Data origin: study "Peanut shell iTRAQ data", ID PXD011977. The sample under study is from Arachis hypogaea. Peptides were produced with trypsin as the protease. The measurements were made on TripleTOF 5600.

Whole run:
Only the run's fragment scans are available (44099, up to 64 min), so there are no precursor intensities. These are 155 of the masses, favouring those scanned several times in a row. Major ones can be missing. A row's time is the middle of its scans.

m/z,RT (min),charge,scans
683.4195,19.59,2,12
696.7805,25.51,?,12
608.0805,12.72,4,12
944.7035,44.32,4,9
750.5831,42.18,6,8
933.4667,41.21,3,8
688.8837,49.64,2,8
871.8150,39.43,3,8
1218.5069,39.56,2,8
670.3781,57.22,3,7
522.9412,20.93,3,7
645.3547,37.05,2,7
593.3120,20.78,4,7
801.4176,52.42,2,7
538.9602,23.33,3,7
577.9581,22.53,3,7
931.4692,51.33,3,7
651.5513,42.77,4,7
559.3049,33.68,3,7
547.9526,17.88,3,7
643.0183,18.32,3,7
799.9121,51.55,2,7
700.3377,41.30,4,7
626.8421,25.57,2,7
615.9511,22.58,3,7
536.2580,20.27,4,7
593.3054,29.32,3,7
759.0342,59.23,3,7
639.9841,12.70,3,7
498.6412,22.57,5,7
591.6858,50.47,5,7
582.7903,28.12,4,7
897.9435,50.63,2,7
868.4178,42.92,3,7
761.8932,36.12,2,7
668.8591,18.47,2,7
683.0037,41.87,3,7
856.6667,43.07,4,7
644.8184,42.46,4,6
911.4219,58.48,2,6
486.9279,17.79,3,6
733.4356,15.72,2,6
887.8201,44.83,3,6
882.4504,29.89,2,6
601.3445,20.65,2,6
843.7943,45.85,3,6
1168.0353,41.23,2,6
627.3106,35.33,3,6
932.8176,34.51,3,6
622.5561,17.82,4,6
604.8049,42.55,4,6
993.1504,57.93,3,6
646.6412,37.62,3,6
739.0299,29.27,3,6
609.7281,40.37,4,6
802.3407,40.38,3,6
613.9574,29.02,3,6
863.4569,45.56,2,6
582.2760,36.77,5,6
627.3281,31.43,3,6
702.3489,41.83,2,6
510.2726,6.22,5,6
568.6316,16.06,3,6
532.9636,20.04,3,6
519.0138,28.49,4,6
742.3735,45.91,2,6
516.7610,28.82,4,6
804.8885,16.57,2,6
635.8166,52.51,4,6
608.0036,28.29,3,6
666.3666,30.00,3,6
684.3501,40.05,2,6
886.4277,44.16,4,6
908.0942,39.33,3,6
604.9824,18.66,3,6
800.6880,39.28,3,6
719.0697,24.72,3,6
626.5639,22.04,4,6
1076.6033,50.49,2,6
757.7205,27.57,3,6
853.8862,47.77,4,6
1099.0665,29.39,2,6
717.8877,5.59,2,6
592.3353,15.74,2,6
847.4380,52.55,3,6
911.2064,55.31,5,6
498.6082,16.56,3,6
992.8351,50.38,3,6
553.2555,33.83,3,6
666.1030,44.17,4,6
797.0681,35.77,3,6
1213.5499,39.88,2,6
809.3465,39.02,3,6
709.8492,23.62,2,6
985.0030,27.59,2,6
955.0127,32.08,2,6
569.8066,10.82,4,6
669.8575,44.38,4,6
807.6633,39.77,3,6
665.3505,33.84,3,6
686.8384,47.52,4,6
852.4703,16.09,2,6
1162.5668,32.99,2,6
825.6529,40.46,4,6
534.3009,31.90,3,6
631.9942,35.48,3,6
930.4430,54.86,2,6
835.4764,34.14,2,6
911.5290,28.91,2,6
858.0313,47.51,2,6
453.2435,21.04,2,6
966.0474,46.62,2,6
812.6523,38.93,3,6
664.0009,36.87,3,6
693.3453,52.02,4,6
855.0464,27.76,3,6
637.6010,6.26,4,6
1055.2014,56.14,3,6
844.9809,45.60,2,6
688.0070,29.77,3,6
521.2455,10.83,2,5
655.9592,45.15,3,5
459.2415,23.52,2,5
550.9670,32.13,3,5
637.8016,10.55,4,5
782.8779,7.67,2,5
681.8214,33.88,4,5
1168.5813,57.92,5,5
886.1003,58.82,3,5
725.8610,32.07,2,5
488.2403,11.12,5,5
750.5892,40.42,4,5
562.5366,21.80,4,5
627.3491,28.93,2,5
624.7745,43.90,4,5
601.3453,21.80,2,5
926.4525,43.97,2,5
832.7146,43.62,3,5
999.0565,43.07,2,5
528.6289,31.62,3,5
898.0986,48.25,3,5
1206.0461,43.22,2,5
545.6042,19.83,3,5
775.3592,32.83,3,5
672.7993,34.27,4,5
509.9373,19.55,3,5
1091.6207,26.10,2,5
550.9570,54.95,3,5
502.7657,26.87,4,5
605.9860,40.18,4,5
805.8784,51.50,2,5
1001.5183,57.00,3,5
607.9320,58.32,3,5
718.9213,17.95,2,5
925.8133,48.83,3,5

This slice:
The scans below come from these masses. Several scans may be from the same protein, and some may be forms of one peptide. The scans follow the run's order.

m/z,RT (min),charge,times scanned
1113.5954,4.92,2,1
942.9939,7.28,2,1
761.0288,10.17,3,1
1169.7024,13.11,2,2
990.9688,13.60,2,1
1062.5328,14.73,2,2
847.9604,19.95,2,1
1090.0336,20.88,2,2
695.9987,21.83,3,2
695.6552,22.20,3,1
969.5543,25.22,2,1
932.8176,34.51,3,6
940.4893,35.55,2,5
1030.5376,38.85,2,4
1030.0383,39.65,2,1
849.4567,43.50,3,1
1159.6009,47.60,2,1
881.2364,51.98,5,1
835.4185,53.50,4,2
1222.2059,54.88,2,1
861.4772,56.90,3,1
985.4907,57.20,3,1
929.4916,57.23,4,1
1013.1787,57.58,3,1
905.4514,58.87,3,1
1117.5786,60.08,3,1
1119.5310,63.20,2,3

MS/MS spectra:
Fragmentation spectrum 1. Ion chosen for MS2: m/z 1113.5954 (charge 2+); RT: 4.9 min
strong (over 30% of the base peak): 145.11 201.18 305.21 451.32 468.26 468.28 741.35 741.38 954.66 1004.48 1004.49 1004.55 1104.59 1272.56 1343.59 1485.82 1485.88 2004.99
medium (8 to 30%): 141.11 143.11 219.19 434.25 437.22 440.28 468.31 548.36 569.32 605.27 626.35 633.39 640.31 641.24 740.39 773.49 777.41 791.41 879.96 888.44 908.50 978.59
Ions assigned: 451.32 [y1] | 954.66 [y3] | 1485.82 [y8] | 879.96 [y11²⁺] | 468.28 [b1] | 569.32 [b2] | 626.35 [b3] | 741.38 [b4] | 1272.56 [b9] | 1343.59 [b10] | 888.44 [b11²⁺] | 440.28 [a1] | 1104.59 [precursor-H2O²⁺] | 633.39 [internal EAK[iTRAQ8plex]] | 305.21 [whole tag]
Top hit: [iTRAQ8plex]-YTGDGESEEAK[iTRAQ8plex]K[iTRAQ8plex]
Match confidence: 99%

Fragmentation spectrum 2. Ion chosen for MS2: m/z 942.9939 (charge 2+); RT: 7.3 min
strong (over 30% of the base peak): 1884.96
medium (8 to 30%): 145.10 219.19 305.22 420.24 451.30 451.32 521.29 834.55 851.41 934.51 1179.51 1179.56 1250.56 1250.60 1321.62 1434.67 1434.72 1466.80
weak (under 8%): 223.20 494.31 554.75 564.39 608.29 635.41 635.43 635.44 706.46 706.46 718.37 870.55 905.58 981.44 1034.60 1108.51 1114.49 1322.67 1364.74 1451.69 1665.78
Ions assigned: 451.32 [y1] | 564.39 [y2] | 635.44 [y3] | 706.46 [y4] | 905.58 [y7] | 1034.60 [y8] | 1364.74 [y11] | 420.24 [b1] | 521.29 [b2] | 851.41 [b5] | 1108.51 [b8] | 1179.56 [b9] | 1250.56 [b10] | 1321.62 [b11] | 1434.72 [b12] | 718.37 [b4-H2O] | 934.51 [precursor-NH3²⁺]
Top hit: [iTRAQ8plex]-DTSQDEAGAAAIK[iTRAQ8plex]
Match confidence: 99%

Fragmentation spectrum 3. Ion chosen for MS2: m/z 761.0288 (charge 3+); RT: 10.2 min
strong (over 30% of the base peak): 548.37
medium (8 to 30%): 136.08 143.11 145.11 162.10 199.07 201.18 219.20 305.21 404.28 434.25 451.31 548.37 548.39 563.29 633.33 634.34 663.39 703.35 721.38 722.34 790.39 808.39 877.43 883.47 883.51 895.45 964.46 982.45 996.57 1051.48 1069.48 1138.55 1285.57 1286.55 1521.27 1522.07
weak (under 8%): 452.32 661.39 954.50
Ions assigned: 451.31 [y1] | 548.37 [y2] | 663.39 [y3] | 883.47 [y5] | 996.57 [y6] | 434.25 [b1] | 563.29 [b2] | 634.34 [b3] | 721.38 [b4] | 808.39 [b5] | 895.45 [b6] | 982.45 [b7] | 1069.48 [b8] | 1285.57 [b10] | 703.35 [b4-H2O] | 790.39 [b5-H2O] | 877.43 [b6-H2O] | 964.46 [b7-H2O] | 1051.48 [b8-H2O] | 136.08 [imm Y] | 305.21 [whole tag]
Top hit: [iTRAQ8plex]-EEASSSSSSELGYDPK[iTRAQ8plex]
Match confidence: 99%

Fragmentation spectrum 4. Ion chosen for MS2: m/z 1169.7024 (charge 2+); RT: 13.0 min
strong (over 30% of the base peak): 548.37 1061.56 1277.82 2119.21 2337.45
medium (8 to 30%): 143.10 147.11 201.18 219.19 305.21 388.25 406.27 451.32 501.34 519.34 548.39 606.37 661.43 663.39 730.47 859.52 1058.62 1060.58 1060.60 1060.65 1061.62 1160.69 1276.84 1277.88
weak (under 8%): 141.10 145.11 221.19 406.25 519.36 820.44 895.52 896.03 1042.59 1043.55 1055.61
Ions assigned: 451.32 [y1] | 548.37 [y2] | 1277.82 [y6] | 406.27 [b1] | 519.34 [b2] | 606.37 [b3] | 663.39 [b4] | 859.52 [b6] | 1061.56 [b8] | 896.03 [b12²⁺] | 501.34 [b2-H2O] | 1043.55 [b8-H2O] | 1160.69 [precursor-H2O²⁺] | 730.47 [internal PSK[iTRAQ8plex]L] | 305.21 [whole tag]
Top hit: [iTRAQ8plex]-TISGPVSDPSK[iTRAQ8plex]LPK[iTRAQ8plex]
Match confidence: 99%

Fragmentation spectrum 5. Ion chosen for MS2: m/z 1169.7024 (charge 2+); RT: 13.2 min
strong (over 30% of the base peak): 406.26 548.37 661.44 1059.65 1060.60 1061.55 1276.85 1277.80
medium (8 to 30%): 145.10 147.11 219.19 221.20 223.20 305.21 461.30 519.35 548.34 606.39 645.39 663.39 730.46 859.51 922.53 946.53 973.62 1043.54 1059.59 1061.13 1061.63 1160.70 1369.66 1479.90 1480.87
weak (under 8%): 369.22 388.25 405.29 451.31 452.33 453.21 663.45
Same precursor as scan 4 and at about the same time. Recurring here: that scan's b1, b2, b3, b4, b6, y1 and y2.
Ions assigned: 451.31 [y1] | 548.37 [y2] | 1479.90 [y8] | 406.26 [b1] | 519.35 [b2] | 606.39 [b3] | 663.39 [b4] | 859.51 [b6] | 946.53 [b7] | 645.39 [b4-H2O] | 1160.70 [precursor-H2O²⁺]
Top hit: [iTRAQ8plex]-TISGPVSDPSK[iTRAQ8plex]LPK[iTRAQ8plex]
Match confidence: 98%

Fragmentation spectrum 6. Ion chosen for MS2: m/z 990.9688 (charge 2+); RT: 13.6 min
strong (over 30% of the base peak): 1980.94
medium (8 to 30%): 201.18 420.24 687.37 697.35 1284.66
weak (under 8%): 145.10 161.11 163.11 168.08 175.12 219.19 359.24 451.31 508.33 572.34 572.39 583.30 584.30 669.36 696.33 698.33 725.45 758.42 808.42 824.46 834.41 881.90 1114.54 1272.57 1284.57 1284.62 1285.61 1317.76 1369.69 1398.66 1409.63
Ions assigned: 359.24 [y3] | 572.34 [y5] | 687.37 [y6] | 1284.62 [y11] | 1398.66 [y12] | 420.24 [b1] | 583.30 [b2] | 697.35 [b3] | 1409.63 [b9] | 669.36 [a3]
Top hit: [iTRAQ8plex]-DYNPEQNEDNVLAR
Match confidence: 90%

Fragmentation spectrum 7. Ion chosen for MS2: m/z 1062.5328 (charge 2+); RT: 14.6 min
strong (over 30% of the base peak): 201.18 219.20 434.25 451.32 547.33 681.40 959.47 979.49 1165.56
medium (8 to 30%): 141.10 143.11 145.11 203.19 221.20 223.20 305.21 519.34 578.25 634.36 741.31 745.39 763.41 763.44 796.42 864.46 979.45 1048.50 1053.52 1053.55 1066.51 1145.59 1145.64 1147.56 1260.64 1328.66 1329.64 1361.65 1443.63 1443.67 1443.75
Ions assigned: 451.32 [y1] | 681.40 [y3] | 796.42 [y4] | 959.47 [y5] | 1145.59 [y7] | 1260.64 [y8] | 1361.65 [y9] | 434.25 [b1] | 547.33 [b2] | 634.36 [b3] | 763.41 [b4] | 864.46 [b5] | 979.49 [b6] | 1066.51 [b7] | 1165.56 [b8] | 1328.66 [b9] | 1443.67 [b10] | 745.39 [b4-H2O] | 1048.50 [b7-H2O] | 1147.56 [b8-H2O] | 519.34 [a2] | 1053.55 [precursor-H2O²⁺]
Top hit: [iTRAQ8plex]-ELSETDSVYDTEK[iTRAQ8plex]
Match confidence: 99%

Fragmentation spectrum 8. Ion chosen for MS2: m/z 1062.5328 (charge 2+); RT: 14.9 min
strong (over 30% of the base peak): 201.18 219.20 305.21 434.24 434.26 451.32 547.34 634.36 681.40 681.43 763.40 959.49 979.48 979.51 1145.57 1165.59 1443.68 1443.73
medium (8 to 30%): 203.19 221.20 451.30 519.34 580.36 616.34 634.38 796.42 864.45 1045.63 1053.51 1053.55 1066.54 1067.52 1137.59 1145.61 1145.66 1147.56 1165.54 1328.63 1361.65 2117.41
The same precursor as scan 7 and at about the same time. The peaks in common include scan 7's b6, b10, y1, y3, y4, y5, y7 and y9.
Ions assigned: 451.32 [y1] | 580.36 [y2] | 681.40 [y3] | 796.42 [y4] | 959.49 [y5] | 1145.61 [y7] | 1361.65 [y9] | 434.26 [b1] | 547.34 [b2] | 634.36 [b3] | 763.40 [b4] | 864.45 [b5] | 979.48 [b6] | 1066.54 [b7] | 1165.59 [b8] | 1328.63 [b9] | 1443.68 [b10] | 1147.56 [b8-H2O] | 519.34 [a2] | 1137.59 [a8] | 1053.55 [precursor-H2O²⁺] | 305.21 [whole tag]
Top hit: [iTRAQ8plex]-ELSETDSVYDTEK[iTRAQ8plex]
Match confidence: 99%

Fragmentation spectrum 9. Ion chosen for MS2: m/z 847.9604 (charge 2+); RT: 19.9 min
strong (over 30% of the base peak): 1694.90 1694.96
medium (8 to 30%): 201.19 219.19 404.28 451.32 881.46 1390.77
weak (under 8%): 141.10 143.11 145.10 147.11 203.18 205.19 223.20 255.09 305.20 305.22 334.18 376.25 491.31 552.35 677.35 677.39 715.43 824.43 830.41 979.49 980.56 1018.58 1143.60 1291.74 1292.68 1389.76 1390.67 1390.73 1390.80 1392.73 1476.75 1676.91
Ions assigned: 451.32 [y1] | 715.43 [y3] | 1018.58 [y6] | 404.28 [b1] | 491.31 [b2] | 677.39 [b4] | 824.43 [b5] | 881.46 [b6] | 1143.60 [b8] | 1694.96 [precursor]
Top hit: [iTRAQ8plex]-VSGEFGVYTK[iTRAQ8plex]
Match confidence: 99%

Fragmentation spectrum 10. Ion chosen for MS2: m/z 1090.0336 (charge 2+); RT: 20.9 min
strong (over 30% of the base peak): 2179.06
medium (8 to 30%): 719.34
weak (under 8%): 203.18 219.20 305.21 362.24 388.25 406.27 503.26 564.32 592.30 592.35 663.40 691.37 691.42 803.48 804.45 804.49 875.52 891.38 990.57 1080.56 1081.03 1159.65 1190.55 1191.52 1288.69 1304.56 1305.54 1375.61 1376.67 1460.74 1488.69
Ions assigned: 503.26 [y4] | 719.34 [y6] | 891.38 [y8] | 1304.56 [y12] | 1375.61 [y13] | 1488.69 [y14] | 406.27 [b1] | 804.49 [b5] | 875.52 [b6] | 1159.65 [b9] | 1288.69 [b10] | 1460.74 [b12] | 564.32 [a3] | 1081.03 [precursor-H2O²⁺] | 305.21 [whole tag]
Top hit: [iTRAQ8plex]-TGEVIANVAEGDSEDVNR
Match confidence: 90%

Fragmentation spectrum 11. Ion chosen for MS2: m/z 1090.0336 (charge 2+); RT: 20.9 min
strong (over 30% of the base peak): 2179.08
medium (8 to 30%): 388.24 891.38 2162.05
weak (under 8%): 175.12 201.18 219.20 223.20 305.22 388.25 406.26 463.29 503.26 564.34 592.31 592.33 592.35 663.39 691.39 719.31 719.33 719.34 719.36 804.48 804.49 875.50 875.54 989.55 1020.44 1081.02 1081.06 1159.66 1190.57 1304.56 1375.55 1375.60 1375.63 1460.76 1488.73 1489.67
The same precursor as scan 10 and at about the same time. Shared peaks include scan 10's b5, b9, b12, y4, y6, y8, y12 and y13.
Ions assigned: 175.12 [y1] | 388.24 [y3] | 503.26 [y4] | 719.33 [y6] | 891.38 [y8] | 1020.44 [y9] | 1304.56 [y12] | 1375.60 [y13] | 406.26 [b1] | 592.33 [b3] | 691.39 [b4] | 804.48 [b5] | 989.55 [b7] | 1159.66 [b9] | 1460.76 [b12] | 1081.02 [precursor-H2O²⁺] | 2179.08 [precursor]
Top hit: [iTRAQ8plex]-TGEVIANVAEGDSEDVNR
Match confidence: 99%

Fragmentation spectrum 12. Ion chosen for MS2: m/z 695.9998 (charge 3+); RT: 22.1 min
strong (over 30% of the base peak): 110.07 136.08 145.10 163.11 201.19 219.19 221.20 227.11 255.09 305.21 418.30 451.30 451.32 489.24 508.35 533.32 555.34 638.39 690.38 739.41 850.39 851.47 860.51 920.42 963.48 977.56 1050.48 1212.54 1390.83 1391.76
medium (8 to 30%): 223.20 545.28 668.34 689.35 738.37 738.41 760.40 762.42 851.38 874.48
Ions assigned: 489.24 [y4] | 689.35 [y6] | 760.40 [y7] | 690.38 [b3] | 920.42 [b5] | 1212.54 [b7] | 545.28 [b2-NH3] | 136.08 [imm Y] | 305.21 [whole tag]
Top hit: [iTRAQ8plex]-EQQDDEYLASLQADR as its M+1 isotope
Match confidence: 65%

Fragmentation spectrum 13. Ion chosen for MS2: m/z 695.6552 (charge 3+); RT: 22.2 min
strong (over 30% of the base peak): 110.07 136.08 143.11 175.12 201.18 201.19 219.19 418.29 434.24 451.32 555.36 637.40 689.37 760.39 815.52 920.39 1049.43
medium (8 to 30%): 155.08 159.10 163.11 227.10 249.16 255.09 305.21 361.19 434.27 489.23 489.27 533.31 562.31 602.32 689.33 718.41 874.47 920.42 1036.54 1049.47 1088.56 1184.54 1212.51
Ions assigned: 175.12 [y1] | 489.23 [y4] | 602.32 [y5] | 689.37 [y6] | 760.39 [y7] | 1036.54 [y9] | 562.31 [b2] | 920.42 [b5] | 1049.47 [b6] | 1212.51 [b7] | 1184.54 [a7] | 136.08 [imm Y] | 305.21 [whole tag]
Top hit: [iTRAQ8plex]-EQQDDEYLASLQADR
Match confidence: 99%

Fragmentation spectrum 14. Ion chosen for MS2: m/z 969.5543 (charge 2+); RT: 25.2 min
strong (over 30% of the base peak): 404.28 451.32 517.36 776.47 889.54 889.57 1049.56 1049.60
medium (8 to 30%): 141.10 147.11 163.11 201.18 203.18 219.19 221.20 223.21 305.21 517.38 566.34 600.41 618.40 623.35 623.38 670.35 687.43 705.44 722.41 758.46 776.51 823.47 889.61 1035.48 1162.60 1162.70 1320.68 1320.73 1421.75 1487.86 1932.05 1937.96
Ions assigned: 451.32 [y1] | 566.34 [y2] | 623.35 [y3] | 823.47 [y5] | 1049.56 [y7] | 1320.73 [y10] | 1421.75 [y11] | 404.28 [b1] | 517.36 [b2] | 618.40 [b3] | 705.44 [b4] | 776.47 [b5] | 889.57 [b6] | 600.41 [b3-H2O] | 687.43 [b4-H2O] | 758.46 [b5-H2O] | 305.21 [whole tag]
Top hit: [iTRAQ8plex]-VITSAIPETVGDK[iTRAQ8plex]
Match confidence: 99%

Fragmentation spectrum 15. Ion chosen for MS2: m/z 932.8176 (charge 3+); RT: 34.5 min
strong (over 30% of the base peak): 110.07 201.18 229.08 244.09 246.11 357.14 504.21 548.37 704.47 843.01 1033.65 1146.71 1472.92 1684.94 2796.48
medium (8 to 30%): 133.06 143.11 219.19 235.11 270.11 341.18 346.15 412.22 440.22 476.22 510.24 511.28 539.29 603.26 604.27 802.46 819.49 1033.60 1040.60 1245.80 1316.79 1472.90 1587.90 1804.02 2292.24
Ions assigned: none made
Top hit: no reliable match

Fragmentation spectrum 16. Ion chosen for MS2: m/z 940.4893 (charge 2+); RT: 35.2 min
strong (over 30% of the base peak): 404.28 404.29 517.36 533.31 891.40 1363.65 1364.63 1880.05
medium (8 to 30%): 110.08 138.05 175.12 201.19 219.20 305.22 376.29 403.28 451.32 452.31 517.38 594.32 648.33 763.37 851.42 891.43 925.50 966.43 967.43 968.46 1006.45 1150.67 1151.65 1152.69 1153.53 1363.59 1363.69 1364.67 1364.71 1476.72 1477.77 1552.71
Ions assigned: 175.12 [y1] | 533.31 [y5] | 648.33 [y6] | 763.37 [y7] | 1006.45 [y9] | 1153.53 [y10] | 1363.65 [y12] | 1476.72 [y13] | 404.28 [b1] | 517.36 [b2] | 376.29 [a1]
Top hit: [iTRAQ8plex]-VIPIFNEN[Deamidated]DAVSTR
Match confidence: 85%
Other candidates: [iTRAQ8plex]-VIPIFN[Deamidated]ENDAVSTR 15%

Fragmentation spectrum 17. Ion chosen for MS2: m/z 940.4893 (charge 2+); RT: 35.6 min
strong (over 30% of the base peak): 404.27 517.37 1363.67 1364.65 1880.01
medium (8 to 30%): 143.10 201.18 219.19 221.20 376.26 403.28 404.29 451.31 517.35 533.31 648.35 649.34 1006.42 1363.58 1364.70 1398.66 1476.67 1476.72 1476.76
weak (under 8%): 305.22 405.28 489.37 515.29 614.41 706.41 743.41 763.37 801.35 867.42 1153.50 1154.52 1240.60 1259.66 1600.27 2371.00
Same precursor as scan 16 and at about the same time. Shared peaks include scan 16's b2, y5, y7, y12 and y13.
Ions assigned: 533.31 [y5] | 648.35 [y6] | 763.37 [y7] | 1153.50 [y10] | 1363.67 [y12] | 1476.72 [y13] | 517.37 [b2] | 614.41 [b3] | 515.29 [y5-H2O] | 489.37 [a2] | 1880.01 [precursor] | 305.22 [whole tag]
Top hit: [iTRAQ8plex]-VIPIFNEN[Deamidated]DAVSTR
Match confidence: 75%

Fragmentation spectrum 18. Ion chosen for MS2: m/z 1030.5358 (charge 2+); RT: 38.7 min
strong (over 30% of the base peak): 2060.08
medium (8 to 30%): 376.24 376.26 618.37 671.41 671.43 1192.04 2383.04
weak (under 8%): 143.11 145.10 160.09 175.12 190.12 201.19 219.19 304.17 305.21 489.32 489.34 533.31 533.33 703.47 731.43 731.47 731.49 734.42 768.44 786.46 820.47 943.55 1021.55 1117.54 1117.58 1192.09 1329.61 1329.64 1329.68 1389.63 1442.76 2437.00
Ions assigned: 175.12 [y1] | 671.43 [y7] | 786.46 [y8] | 1117.58 [y11] | 1329.64 [y13] | 1442.76 [y14] | 376.26 [b1] | 489.34 [b2] | 618.37 [b3] | 731.47 [b4] | 943.55 [b6] | 1021.55 [precursor-H2O²⁺]
Top hit: [iTRAQ8plex]-AIELPDAMEN[Deamidated]AGAALIR
Match confidence: 99%

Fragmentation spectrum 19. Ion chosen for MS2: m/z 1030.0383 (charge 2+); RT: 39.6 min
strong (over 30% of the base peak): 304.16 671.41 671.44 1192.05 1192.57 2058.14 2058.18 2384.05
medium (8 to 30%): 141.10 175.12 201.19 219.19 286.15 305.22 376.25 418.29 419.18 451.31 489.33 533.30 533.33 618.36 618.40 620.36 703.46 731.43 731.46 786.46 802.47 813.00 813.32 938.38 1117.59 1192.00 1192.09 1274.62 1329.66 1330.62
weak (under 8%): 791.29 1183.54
Compared with scan 18, this peptide measures about 1.00 Da lighter. Shared peaks include scan 18's b1, b2, b4 and y1.
Ions assigned: 175.12 [y1] | 671.41 [y7] | 376.25 [b1] | 489.33 [b2] | 731.46 [b4] | 703.46 [a4]
Top hit: [iTRAQ8plex]-AIELPDAMENAGAALIR
Match confidence: 90%

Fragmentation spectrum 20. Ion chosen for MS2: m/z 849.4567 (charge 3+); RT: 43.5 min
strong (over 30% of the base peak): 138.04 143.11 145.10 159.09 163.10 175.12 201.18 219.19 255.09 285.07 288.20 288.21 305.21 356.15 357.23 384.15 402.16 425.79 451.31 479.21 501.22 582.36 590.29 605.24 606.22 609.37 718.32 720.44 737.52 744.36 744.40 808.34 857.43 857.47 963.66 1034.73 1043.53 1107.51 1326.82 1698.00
Ions assigned: 175.12 [y1] | 288.20 [y2] | 1107.51 [y10] | 737.52 [b1] | 1034.73 [b4] | 1326.82 [b6] | 1043.53 [y10-CH4SO] | 159.09 [imm W]
Top hit: [iTRAQ8plex]-K[iTRAQ8plex]IIAEYIWIGGSGM[Oxidation]DIR
Match confidence: 90%

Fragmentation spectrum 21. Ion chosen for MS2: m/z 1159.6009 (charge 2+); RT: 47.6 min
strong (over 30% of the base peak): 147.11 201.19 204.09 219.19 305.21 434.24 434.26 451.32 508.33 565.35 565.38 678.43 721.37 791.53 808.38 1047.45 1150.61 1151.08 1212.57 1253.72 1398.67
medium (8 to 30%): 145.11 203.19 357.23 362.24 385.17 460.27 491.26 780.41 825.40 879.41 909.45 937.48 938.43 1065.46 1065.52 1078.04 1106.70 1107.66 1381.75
Ions assigned: 451.32 [y1] | 508.33 [y2] | 565.35 [y3] | 678.43 [y4] | 791.53 [y5] | 1253.72 [y8] | 434.26 [b1] | 721.37 [b4] | 1065.52 [b7] | 1212.57 [b8] | 1398.67 [b9] | 1150.61 [precursor-H2O²⁺] | 1151.08 [precursor-NH3²⁺]
Top hit: [iTRAQ8plex]-EGTESEQFWELLGGK[iTRAQ8plex]
Match confidence: 99%

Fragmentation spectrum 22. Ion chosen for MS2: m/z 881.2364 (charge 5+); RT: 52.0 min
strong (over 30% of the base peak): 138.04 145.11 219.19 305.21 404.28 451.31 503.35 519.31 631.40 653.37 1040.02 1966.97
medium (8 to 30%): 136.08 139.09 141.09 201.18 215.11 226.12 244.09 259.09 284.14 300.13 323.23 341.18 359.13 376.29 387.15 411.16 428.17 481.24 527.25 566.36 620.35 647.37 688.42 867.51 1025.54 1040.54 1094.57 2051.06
Ions assigned: 451.31 [y1] | 653.37 [y3] | 867.51 [y5] | 404.28 [b1] | 503.35 [b2] | 631.40 [b3] | 688.42 [b4] | 1094.57 [b8] | 1040.02 [b17²⁺] | 376.29 [a1]
Top hit: [iTRAQ8plex]-VVQGFSGDVSVERDEGLPIDDESLLGTLSSETISDK[iTRAQ8plex]
Match confidence: 90%

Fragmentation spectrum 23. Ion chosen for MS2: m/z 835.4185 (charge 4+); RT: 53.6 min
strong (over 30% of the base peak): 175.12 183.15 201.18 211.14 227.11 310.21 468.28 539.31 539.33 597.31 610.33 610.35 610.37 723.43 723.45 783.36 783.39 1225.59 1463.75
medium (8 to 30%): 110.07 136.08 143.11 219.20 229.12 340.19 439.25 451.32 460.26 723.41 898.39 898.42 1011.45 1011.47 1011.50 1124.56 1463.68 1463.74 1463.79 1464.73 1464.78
Ions assigned: 175.12 [y1] | 460.26 [y4] | 597.31 [y5] | 783.39 [y7] | 898.39 [y8] | 1011.50 [y9] | 1124.56 [y10] | 1463.75 [y13] | 468.28 [b1] | 539.31 [b2] | 610.35 [b3] | 723.43 [b4] | 1225.59 [b9] | 610.33 [y11-H2O²⁺] | 211.14 [internal PI] | 310.21 [internal LVP] | 439.25 [internal PIVE] | 110.07 [imm H] | 136.08 [imm Y]
Top hit: [iTRAQ8plex]-YAAISQDN[Deamidated]GLVPIVEPEILLDGEHGIDR
Match confidence: 80%

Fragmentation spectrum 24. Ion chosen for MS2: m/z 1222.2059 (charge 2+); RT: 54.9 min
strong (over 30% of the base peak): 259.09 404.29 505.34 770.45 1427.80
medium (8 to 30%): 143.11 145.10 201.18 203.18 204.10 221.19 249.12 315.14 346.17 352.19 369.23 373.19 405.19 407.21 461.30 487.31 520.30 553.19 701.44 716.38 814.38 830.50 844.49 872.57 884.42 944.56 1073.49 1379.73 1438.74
Ions assigned: 830.50 [y8] | 944.56 [y9] | 1427.80 [y14] | 404.29 [b1] | 505.34 [b2] | 701.44 [b4] | 487.31 [b2-H2O]
Top hit: [iTRAQ8plex]-VTPVTVNELAGLNTLGISLAR as its M+1 isotope
Match confidence: 60%
Other candidates: [iTRAQ8plex]-VTPVTVN[Deamidated]ELAGLNTLGISLAR 10%

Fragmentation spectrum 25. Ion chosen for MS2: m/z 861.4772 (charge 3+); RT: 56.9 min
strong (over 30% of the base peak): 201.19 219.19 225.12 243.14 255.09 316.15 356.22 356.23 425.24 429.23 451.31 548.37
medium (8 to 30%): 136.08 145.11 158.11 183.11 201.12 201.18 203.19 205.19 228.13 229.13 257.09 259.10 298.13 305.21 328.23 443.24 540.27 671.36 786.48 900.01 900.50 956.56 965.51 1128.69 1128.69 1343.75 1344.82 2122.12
Ions assigned: 451.31 [y1] | 1344.82 [y7] | 786.48 [y9²⁺] | 956.56 [y12²⁺] | 243.14 [b2] | 356.22 [b3] | 443.24 [b4] | 671.36 [b6] | 225.12 [b2-H2O] | 425.24 [b4-H2O] | 540.27 [b5-H2O] | 429.23 [internal LLSD] | 305.21 [whole tag]
Top hit: [Acetyl]-SLLSDLINLNLSESGTK[iTRAQ8plex]K[iTRAQ8plex]
Match confidence: 90%

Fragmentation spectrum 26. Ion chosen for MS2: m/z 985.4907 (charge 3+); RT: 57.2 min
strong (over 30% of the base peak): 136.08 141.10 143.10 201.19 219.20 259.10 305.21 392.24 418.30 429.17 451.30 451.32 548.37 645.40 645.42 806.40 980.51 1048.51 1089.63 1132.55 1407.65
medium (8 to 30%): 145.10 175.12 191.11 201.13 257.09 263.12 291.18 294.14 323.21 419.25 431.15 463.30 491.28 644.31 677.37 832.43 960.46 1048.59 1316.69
Ions assigned: 451.32 [y1] | 548.37 [y2] | 645.42 [y3] | 323.21 [y3²⁺] | 677.37 [b2] | 806.40 [b3] | 1407.65 [b8] | 463.30 [a1]
Top hit: [iTRAQ8plex]-WWELEEDDGEDLDFLLPPK[iTRAQ8plex]
Match confidence: 90%

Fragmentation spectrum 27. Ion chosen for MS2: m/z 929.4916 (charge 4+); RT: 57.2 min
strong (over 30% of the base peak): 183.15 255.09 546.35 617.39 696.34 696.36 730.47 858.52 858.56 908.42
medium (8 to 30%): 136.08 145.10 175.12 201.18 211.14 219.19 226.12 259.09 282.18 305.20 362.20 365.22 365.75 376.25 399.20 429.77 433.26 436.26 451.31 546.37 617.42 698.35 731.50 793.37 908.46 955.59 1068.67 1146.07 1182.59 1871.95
Ions assigned: 696.34 [y6] | 908.42 [y8] | 1871.95 [y14] | 1146.07 [y18²⁺] | 376.25 [b1] | 433.26 [b2] | 546.35 [b3] | 617.39 [b4] | 730.47 [b5] | 858.52 [b6] | 955.59 [b7] | 1068.67 [b8] | 793.37 [y7-H2O] | 211.14 [internal PI]
Top hit: [iTRAQ8plex]-AGLALQPIATALFANSPFTEGK[iTRAQ8plex]PN[Deamidated]GFVSMR
Match confidence: 90%

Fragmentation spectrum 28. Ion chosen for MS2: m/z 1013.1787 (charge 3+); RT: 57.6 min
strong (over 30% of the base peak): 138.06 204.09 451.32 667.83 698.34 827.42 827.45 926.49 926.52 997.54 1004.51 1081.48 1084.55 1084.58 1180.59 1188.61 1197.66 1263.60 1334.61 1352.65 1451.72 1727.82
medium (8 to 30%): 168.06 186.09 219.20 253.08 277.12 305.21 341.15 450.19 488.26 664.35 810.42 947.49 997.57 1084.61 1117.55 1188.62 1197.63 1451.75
Ions assigned: 488.26 [y4] | 827.45 [y7] | 926.52 [y8] | 997.54 [y9] | 1084.58 [y10] | 1197.66 [y11] | 698.34 [b3] | 1081.48 [b7] | 1352.65 [b10] | 1451.72 [b11] | 1727.82 [b13] | 810.42 [y7-NH3] | 1263.60 [b9-H2O] | 305.21 [whole tag]
Top hit: [iTRAQ8plex]-M[Oxidation]VM[Oxidation]PGDNVTAVFELISAVPLEQGQR
Match confidence: 90%

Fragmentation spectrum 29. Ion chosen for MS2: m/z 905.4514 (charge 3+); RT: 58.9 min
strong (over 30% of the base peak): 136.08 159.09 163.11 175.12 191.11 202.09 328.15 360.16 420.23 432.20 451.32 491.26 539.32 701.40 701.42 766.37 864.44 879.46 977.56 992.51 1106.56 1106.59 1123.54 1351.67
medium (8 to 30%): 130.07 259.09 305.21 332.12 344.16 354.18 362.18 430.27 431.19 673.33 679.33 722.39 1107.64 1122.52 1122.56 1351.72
Ions assigned: 175.12 [y1] | 679.33 [y6] | 766.37 [y7] | 879.46 [y8] | 1351.67 [y12] | 420.23 [b1] | 701.42 [b4] | 977.56 [b6] | 1106.59 [b7] | 431.19 [internal APFD] | 136.08 [imm Y] | 159.09 [imm W]
Top hit: [iTRAQ8plex]-DAPLYLEWAPFDILSQSTTSR
Match confidence: 90%

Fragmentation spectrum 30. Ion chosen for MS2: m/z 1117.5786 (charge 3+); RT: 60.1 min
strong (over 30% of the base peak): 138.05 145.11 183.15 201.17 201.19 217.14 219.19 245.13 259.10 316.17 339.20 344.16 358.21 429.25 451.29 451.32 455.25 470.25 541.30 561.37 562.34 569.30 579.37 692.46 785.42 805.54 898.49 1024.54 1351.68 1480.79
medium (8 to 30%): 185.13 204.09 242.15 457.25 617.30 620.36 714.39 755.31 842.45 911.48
Ions assigned: 451.32 [y1] | 579.37 [y2] | 692.46 [y3] | 805.54 [y4] | 1351.68 [y9] | 245.13 [b2] | 358.21 [b3] | 429.25 [b4] | 785.42 [b8] | 898.49 [b9] | 561.37 [y2-H2O] | 562.34 [y2-NH3] | 1024.54 [b11-H2O] | 217.14 [a2] | 185.13 [internal LA] | 242.15 [internal IQ] | 316.17 [internal MLA] | 339.20 [internal PIQ]
Top hit: IMLAIADGLGSFPIQMVLEDDDNSLLQK[iTRAQ8plex]
Match confidence: 90%

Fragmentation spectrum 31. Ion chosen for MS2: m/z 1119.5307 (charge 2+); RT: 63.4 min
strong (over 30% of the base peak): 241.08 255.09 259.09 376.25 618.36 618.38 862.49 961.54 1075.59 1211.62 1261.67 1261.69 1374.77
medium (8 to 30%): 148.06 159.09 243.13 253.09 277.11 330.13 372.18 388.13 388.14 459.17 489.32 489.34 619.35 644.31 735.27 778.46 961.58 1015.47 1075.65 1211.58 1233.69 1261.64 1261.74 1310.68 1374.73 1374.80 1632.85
Ions assigned: 148.06 [y1] | 277.11 [y2] | 735.27 [y6] | 376.25 [b1] | 489.34 [b2] | 618.38 [b3] | 862.49 [b5] | 961.58 [b6] | 1075.59 [b7] | 1261.69 [b8] | 1374.77 [b9] | 1632.85 [b11] | 259.09 [y2-H2O] | 243.13 [internal LE] | 330.13 [internal EEA] | 372.18 [internal LEE] | 159.09 [imm W]
Top hit: [iTRAQ8plex]-ALEPFVNWLEEAEEEE
Match confidence: 99%

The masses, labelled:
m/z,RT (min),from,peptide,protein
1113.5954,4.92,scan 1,[iTRAQ8plex]-YTGDGESEEAK[iTRAQ8plex]K[iTRAQ8plex],Fructose-bisphosphate aldolase (A0A445E365)
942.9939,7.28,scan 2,[iTRAQ8plex]-DTSQDEAGAAAIK[iTRAQ8plex],HP domain-containing protein (A0A445DHP5)
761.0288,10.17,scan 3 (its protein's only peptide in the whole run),[iTRAQ8plex]-EEASSSSSSELGYDPK[iTRAQ8plex],DUF1995 domain-containing protein (A0A444XBZ5) (rests on one peptide)
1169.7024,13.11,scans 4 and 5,[iTRAQ8plex]-TISGPVSDPSK[iTRAQ8plex]LPK[iTRAQ8plex],Glutamine synthetase (A0A445D1F4)
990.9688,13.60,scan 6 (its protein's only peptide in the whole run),[iTRAQ8plex]-DYNPEQNEDNVLAR,photosystem I (A0A445BUL7) (rests on one peptide)
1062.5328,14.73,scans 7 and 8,[iTRAQ8plex]-ELSETDSVYDTEK[iTRAQ8plex],RuBisCO large subunit-binding protein subunit alpha (A0A445E4X3)
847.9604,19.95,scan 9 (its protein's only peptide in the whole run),[iTRAQ8plex]-VSGEFGVYTK[iTRAQ8plex],Bacterial surface antigen (D15) domain-containing protein (A0A444X284) (rests on one peptide)
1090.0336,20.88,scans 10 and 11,[iTRAQ8plex]-TGEVIANVAEGDSEDVNR,aldehyde dehydrogenase (NAD(+)) (A0A445D0R5)
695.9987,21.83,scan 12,[iTRAQ8plex]-EQQDDEYLASLQADR as its M+1 isotope (uncertain),"UBX domain-containing protein (A0A444WR07), if the peptide is right"
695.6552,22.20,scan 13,[iTRAQ8plex]-EQQDDEYLASLQADR,UBX domain-containing protein (A0A444WR07)
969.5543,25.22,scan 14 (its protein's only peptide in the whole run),[iTRAQ8plex]-VITSAIPETVGDK[iTRAQ8plex],Delta-1-pyrroline-5-carboxylate synthase (A0A444ZNE3) (rests on one peptide)
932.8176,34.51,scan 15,unassigned,-
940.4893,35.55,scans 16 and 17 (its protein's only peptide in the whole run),[iTRAQ8plex]-VIPIFNEN[Deamidated]DAVSTR (site uncertain),Delta-1-pyrroline-5-carboxylate synthase (A0A444ZNE3) (rests on one peptide)
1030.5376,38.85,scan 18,[iTRAQ8plex]-AIELPDAMEN[Deamidated]AGAALIR,RuBisCO large subunit-binding protein subunit alpha (A0A445E4X3)
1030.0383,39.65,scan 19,[iTRAQ8plex]-AIELPDAMENAGAALIR,RuBisCO large subunit-binding protein subunit alpha (A0A445E4X3)
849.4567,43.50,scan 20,[iTRAQ8plex]-K[iTRAQ8plex]IIAEYIWIGGSGM[Oxidation]DIR,Glutamine synthetase (A0A445D1F4)
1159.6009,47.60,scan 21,[iTRAQ8plex]-EGTESEQFWELLGGK[iTRAQ8plex],HP domain-containing protein (A0A445DHP5)
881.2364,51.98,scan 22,[iTRAQ8plex]-VVQGFSGDVSVERDEGLPIDDESLLGTLSSETISDK[iTRAQ8plex],RCK N-terminal domain-containing protein (A0A445DDF7)
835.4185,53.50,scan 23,[iTRAQ8plex]-YAAISQDN[Deamidated]GLVPIVEPEILLDGEHGIDR (uncertain),"Fructose-bisphosphate aldolase (A0A445E365), if the peptide is right"
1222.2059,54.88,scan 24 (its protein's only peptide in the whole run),[iTRAQ8plex]-VTPVTVNELAGLNTLGISLAR as its M+1 isotope (uncertain),"Germin-like protein (A0A445CP63), if the peptide is right (rests on one peptide)"
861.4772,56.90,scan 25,[Acetyl]-SLLSDLINLNLSESGTK[iTRAQ8plex]K[iTRAQ8plex],Glutamine synthetase (A0A445D1F4)
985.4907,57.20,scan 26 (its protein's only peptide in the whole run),[iTRAQ8plex]-WWELEEDDGEDLDFLLPPK[iTRAQ8plex],Eukaryotic translation initiation factor 3 subunit G (A0A445DPD6) (rests on one peptide)
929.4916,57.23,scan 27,[iTRAQ8plex]-AGLALQPIATALFANSPFTEGK[iTRAQ8plex]PN[Deamidated]GFVSMR,"Glutamate--cysteine ligase, chloroplastic (A0A445DTW0)"
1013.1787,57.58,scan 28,[iTRAQ8plex]-M[Oxidation]VM[Oxidation]PGDNVTAVFELISAVPLEQGQR,Elongation factor Tu (A0A444YGW9)
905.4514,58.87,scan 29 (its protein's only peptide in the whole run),[iTRAQ8plex]-DAPLYLEWAPFDILSQSTTSR,RRM domain-containing protein (A0A444ZBX1) (rests on one peptide)
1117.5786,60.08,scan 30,IMLAIADGLGSFPIQMVLEDDDNSLLQK[iTRAQ8plex],EF-hand domain-containing protein (A0A445EUE7)
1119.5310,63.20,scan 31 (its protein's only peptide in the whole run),[iTRAQ8plex]-ALEPFVNWLEEAEEEE,W2 domain-containing protein (A0A445BJG7) (rests on one peptide)

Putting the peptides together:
- Scans 2 and 21: 2 peptides of HP domain-containing protein (Ahy_A04g020442, A0A445DHP5). These scans cover residues 71-83 and 588-602 of its 975 residues.
- Scans 4, 5, 20 and 25: 3 peptides of Glutamine synthetase (Ahy_A05g022752, A0A445D1F4). These scans cover residues 2-35 and 40-53 of its 357 residues.
- Scans 7, 8, 18 and 19: 2 peptides of RuBisCO large subunit-binding protein subunit alpha (Ahy_A03g016918, A0A445E4X3). These scans cover residues 175-191 and 468-480 of its 658 residues.
- Scans 14 and 16: 2 peptides of Delta-1-pyrroline-5-carboxylate synthase (Ahy_B04g072623, A0A444ZNE3). These scans cover residues 187-200 and 489-501 of its 755 residues. Scan 17 may belong here too.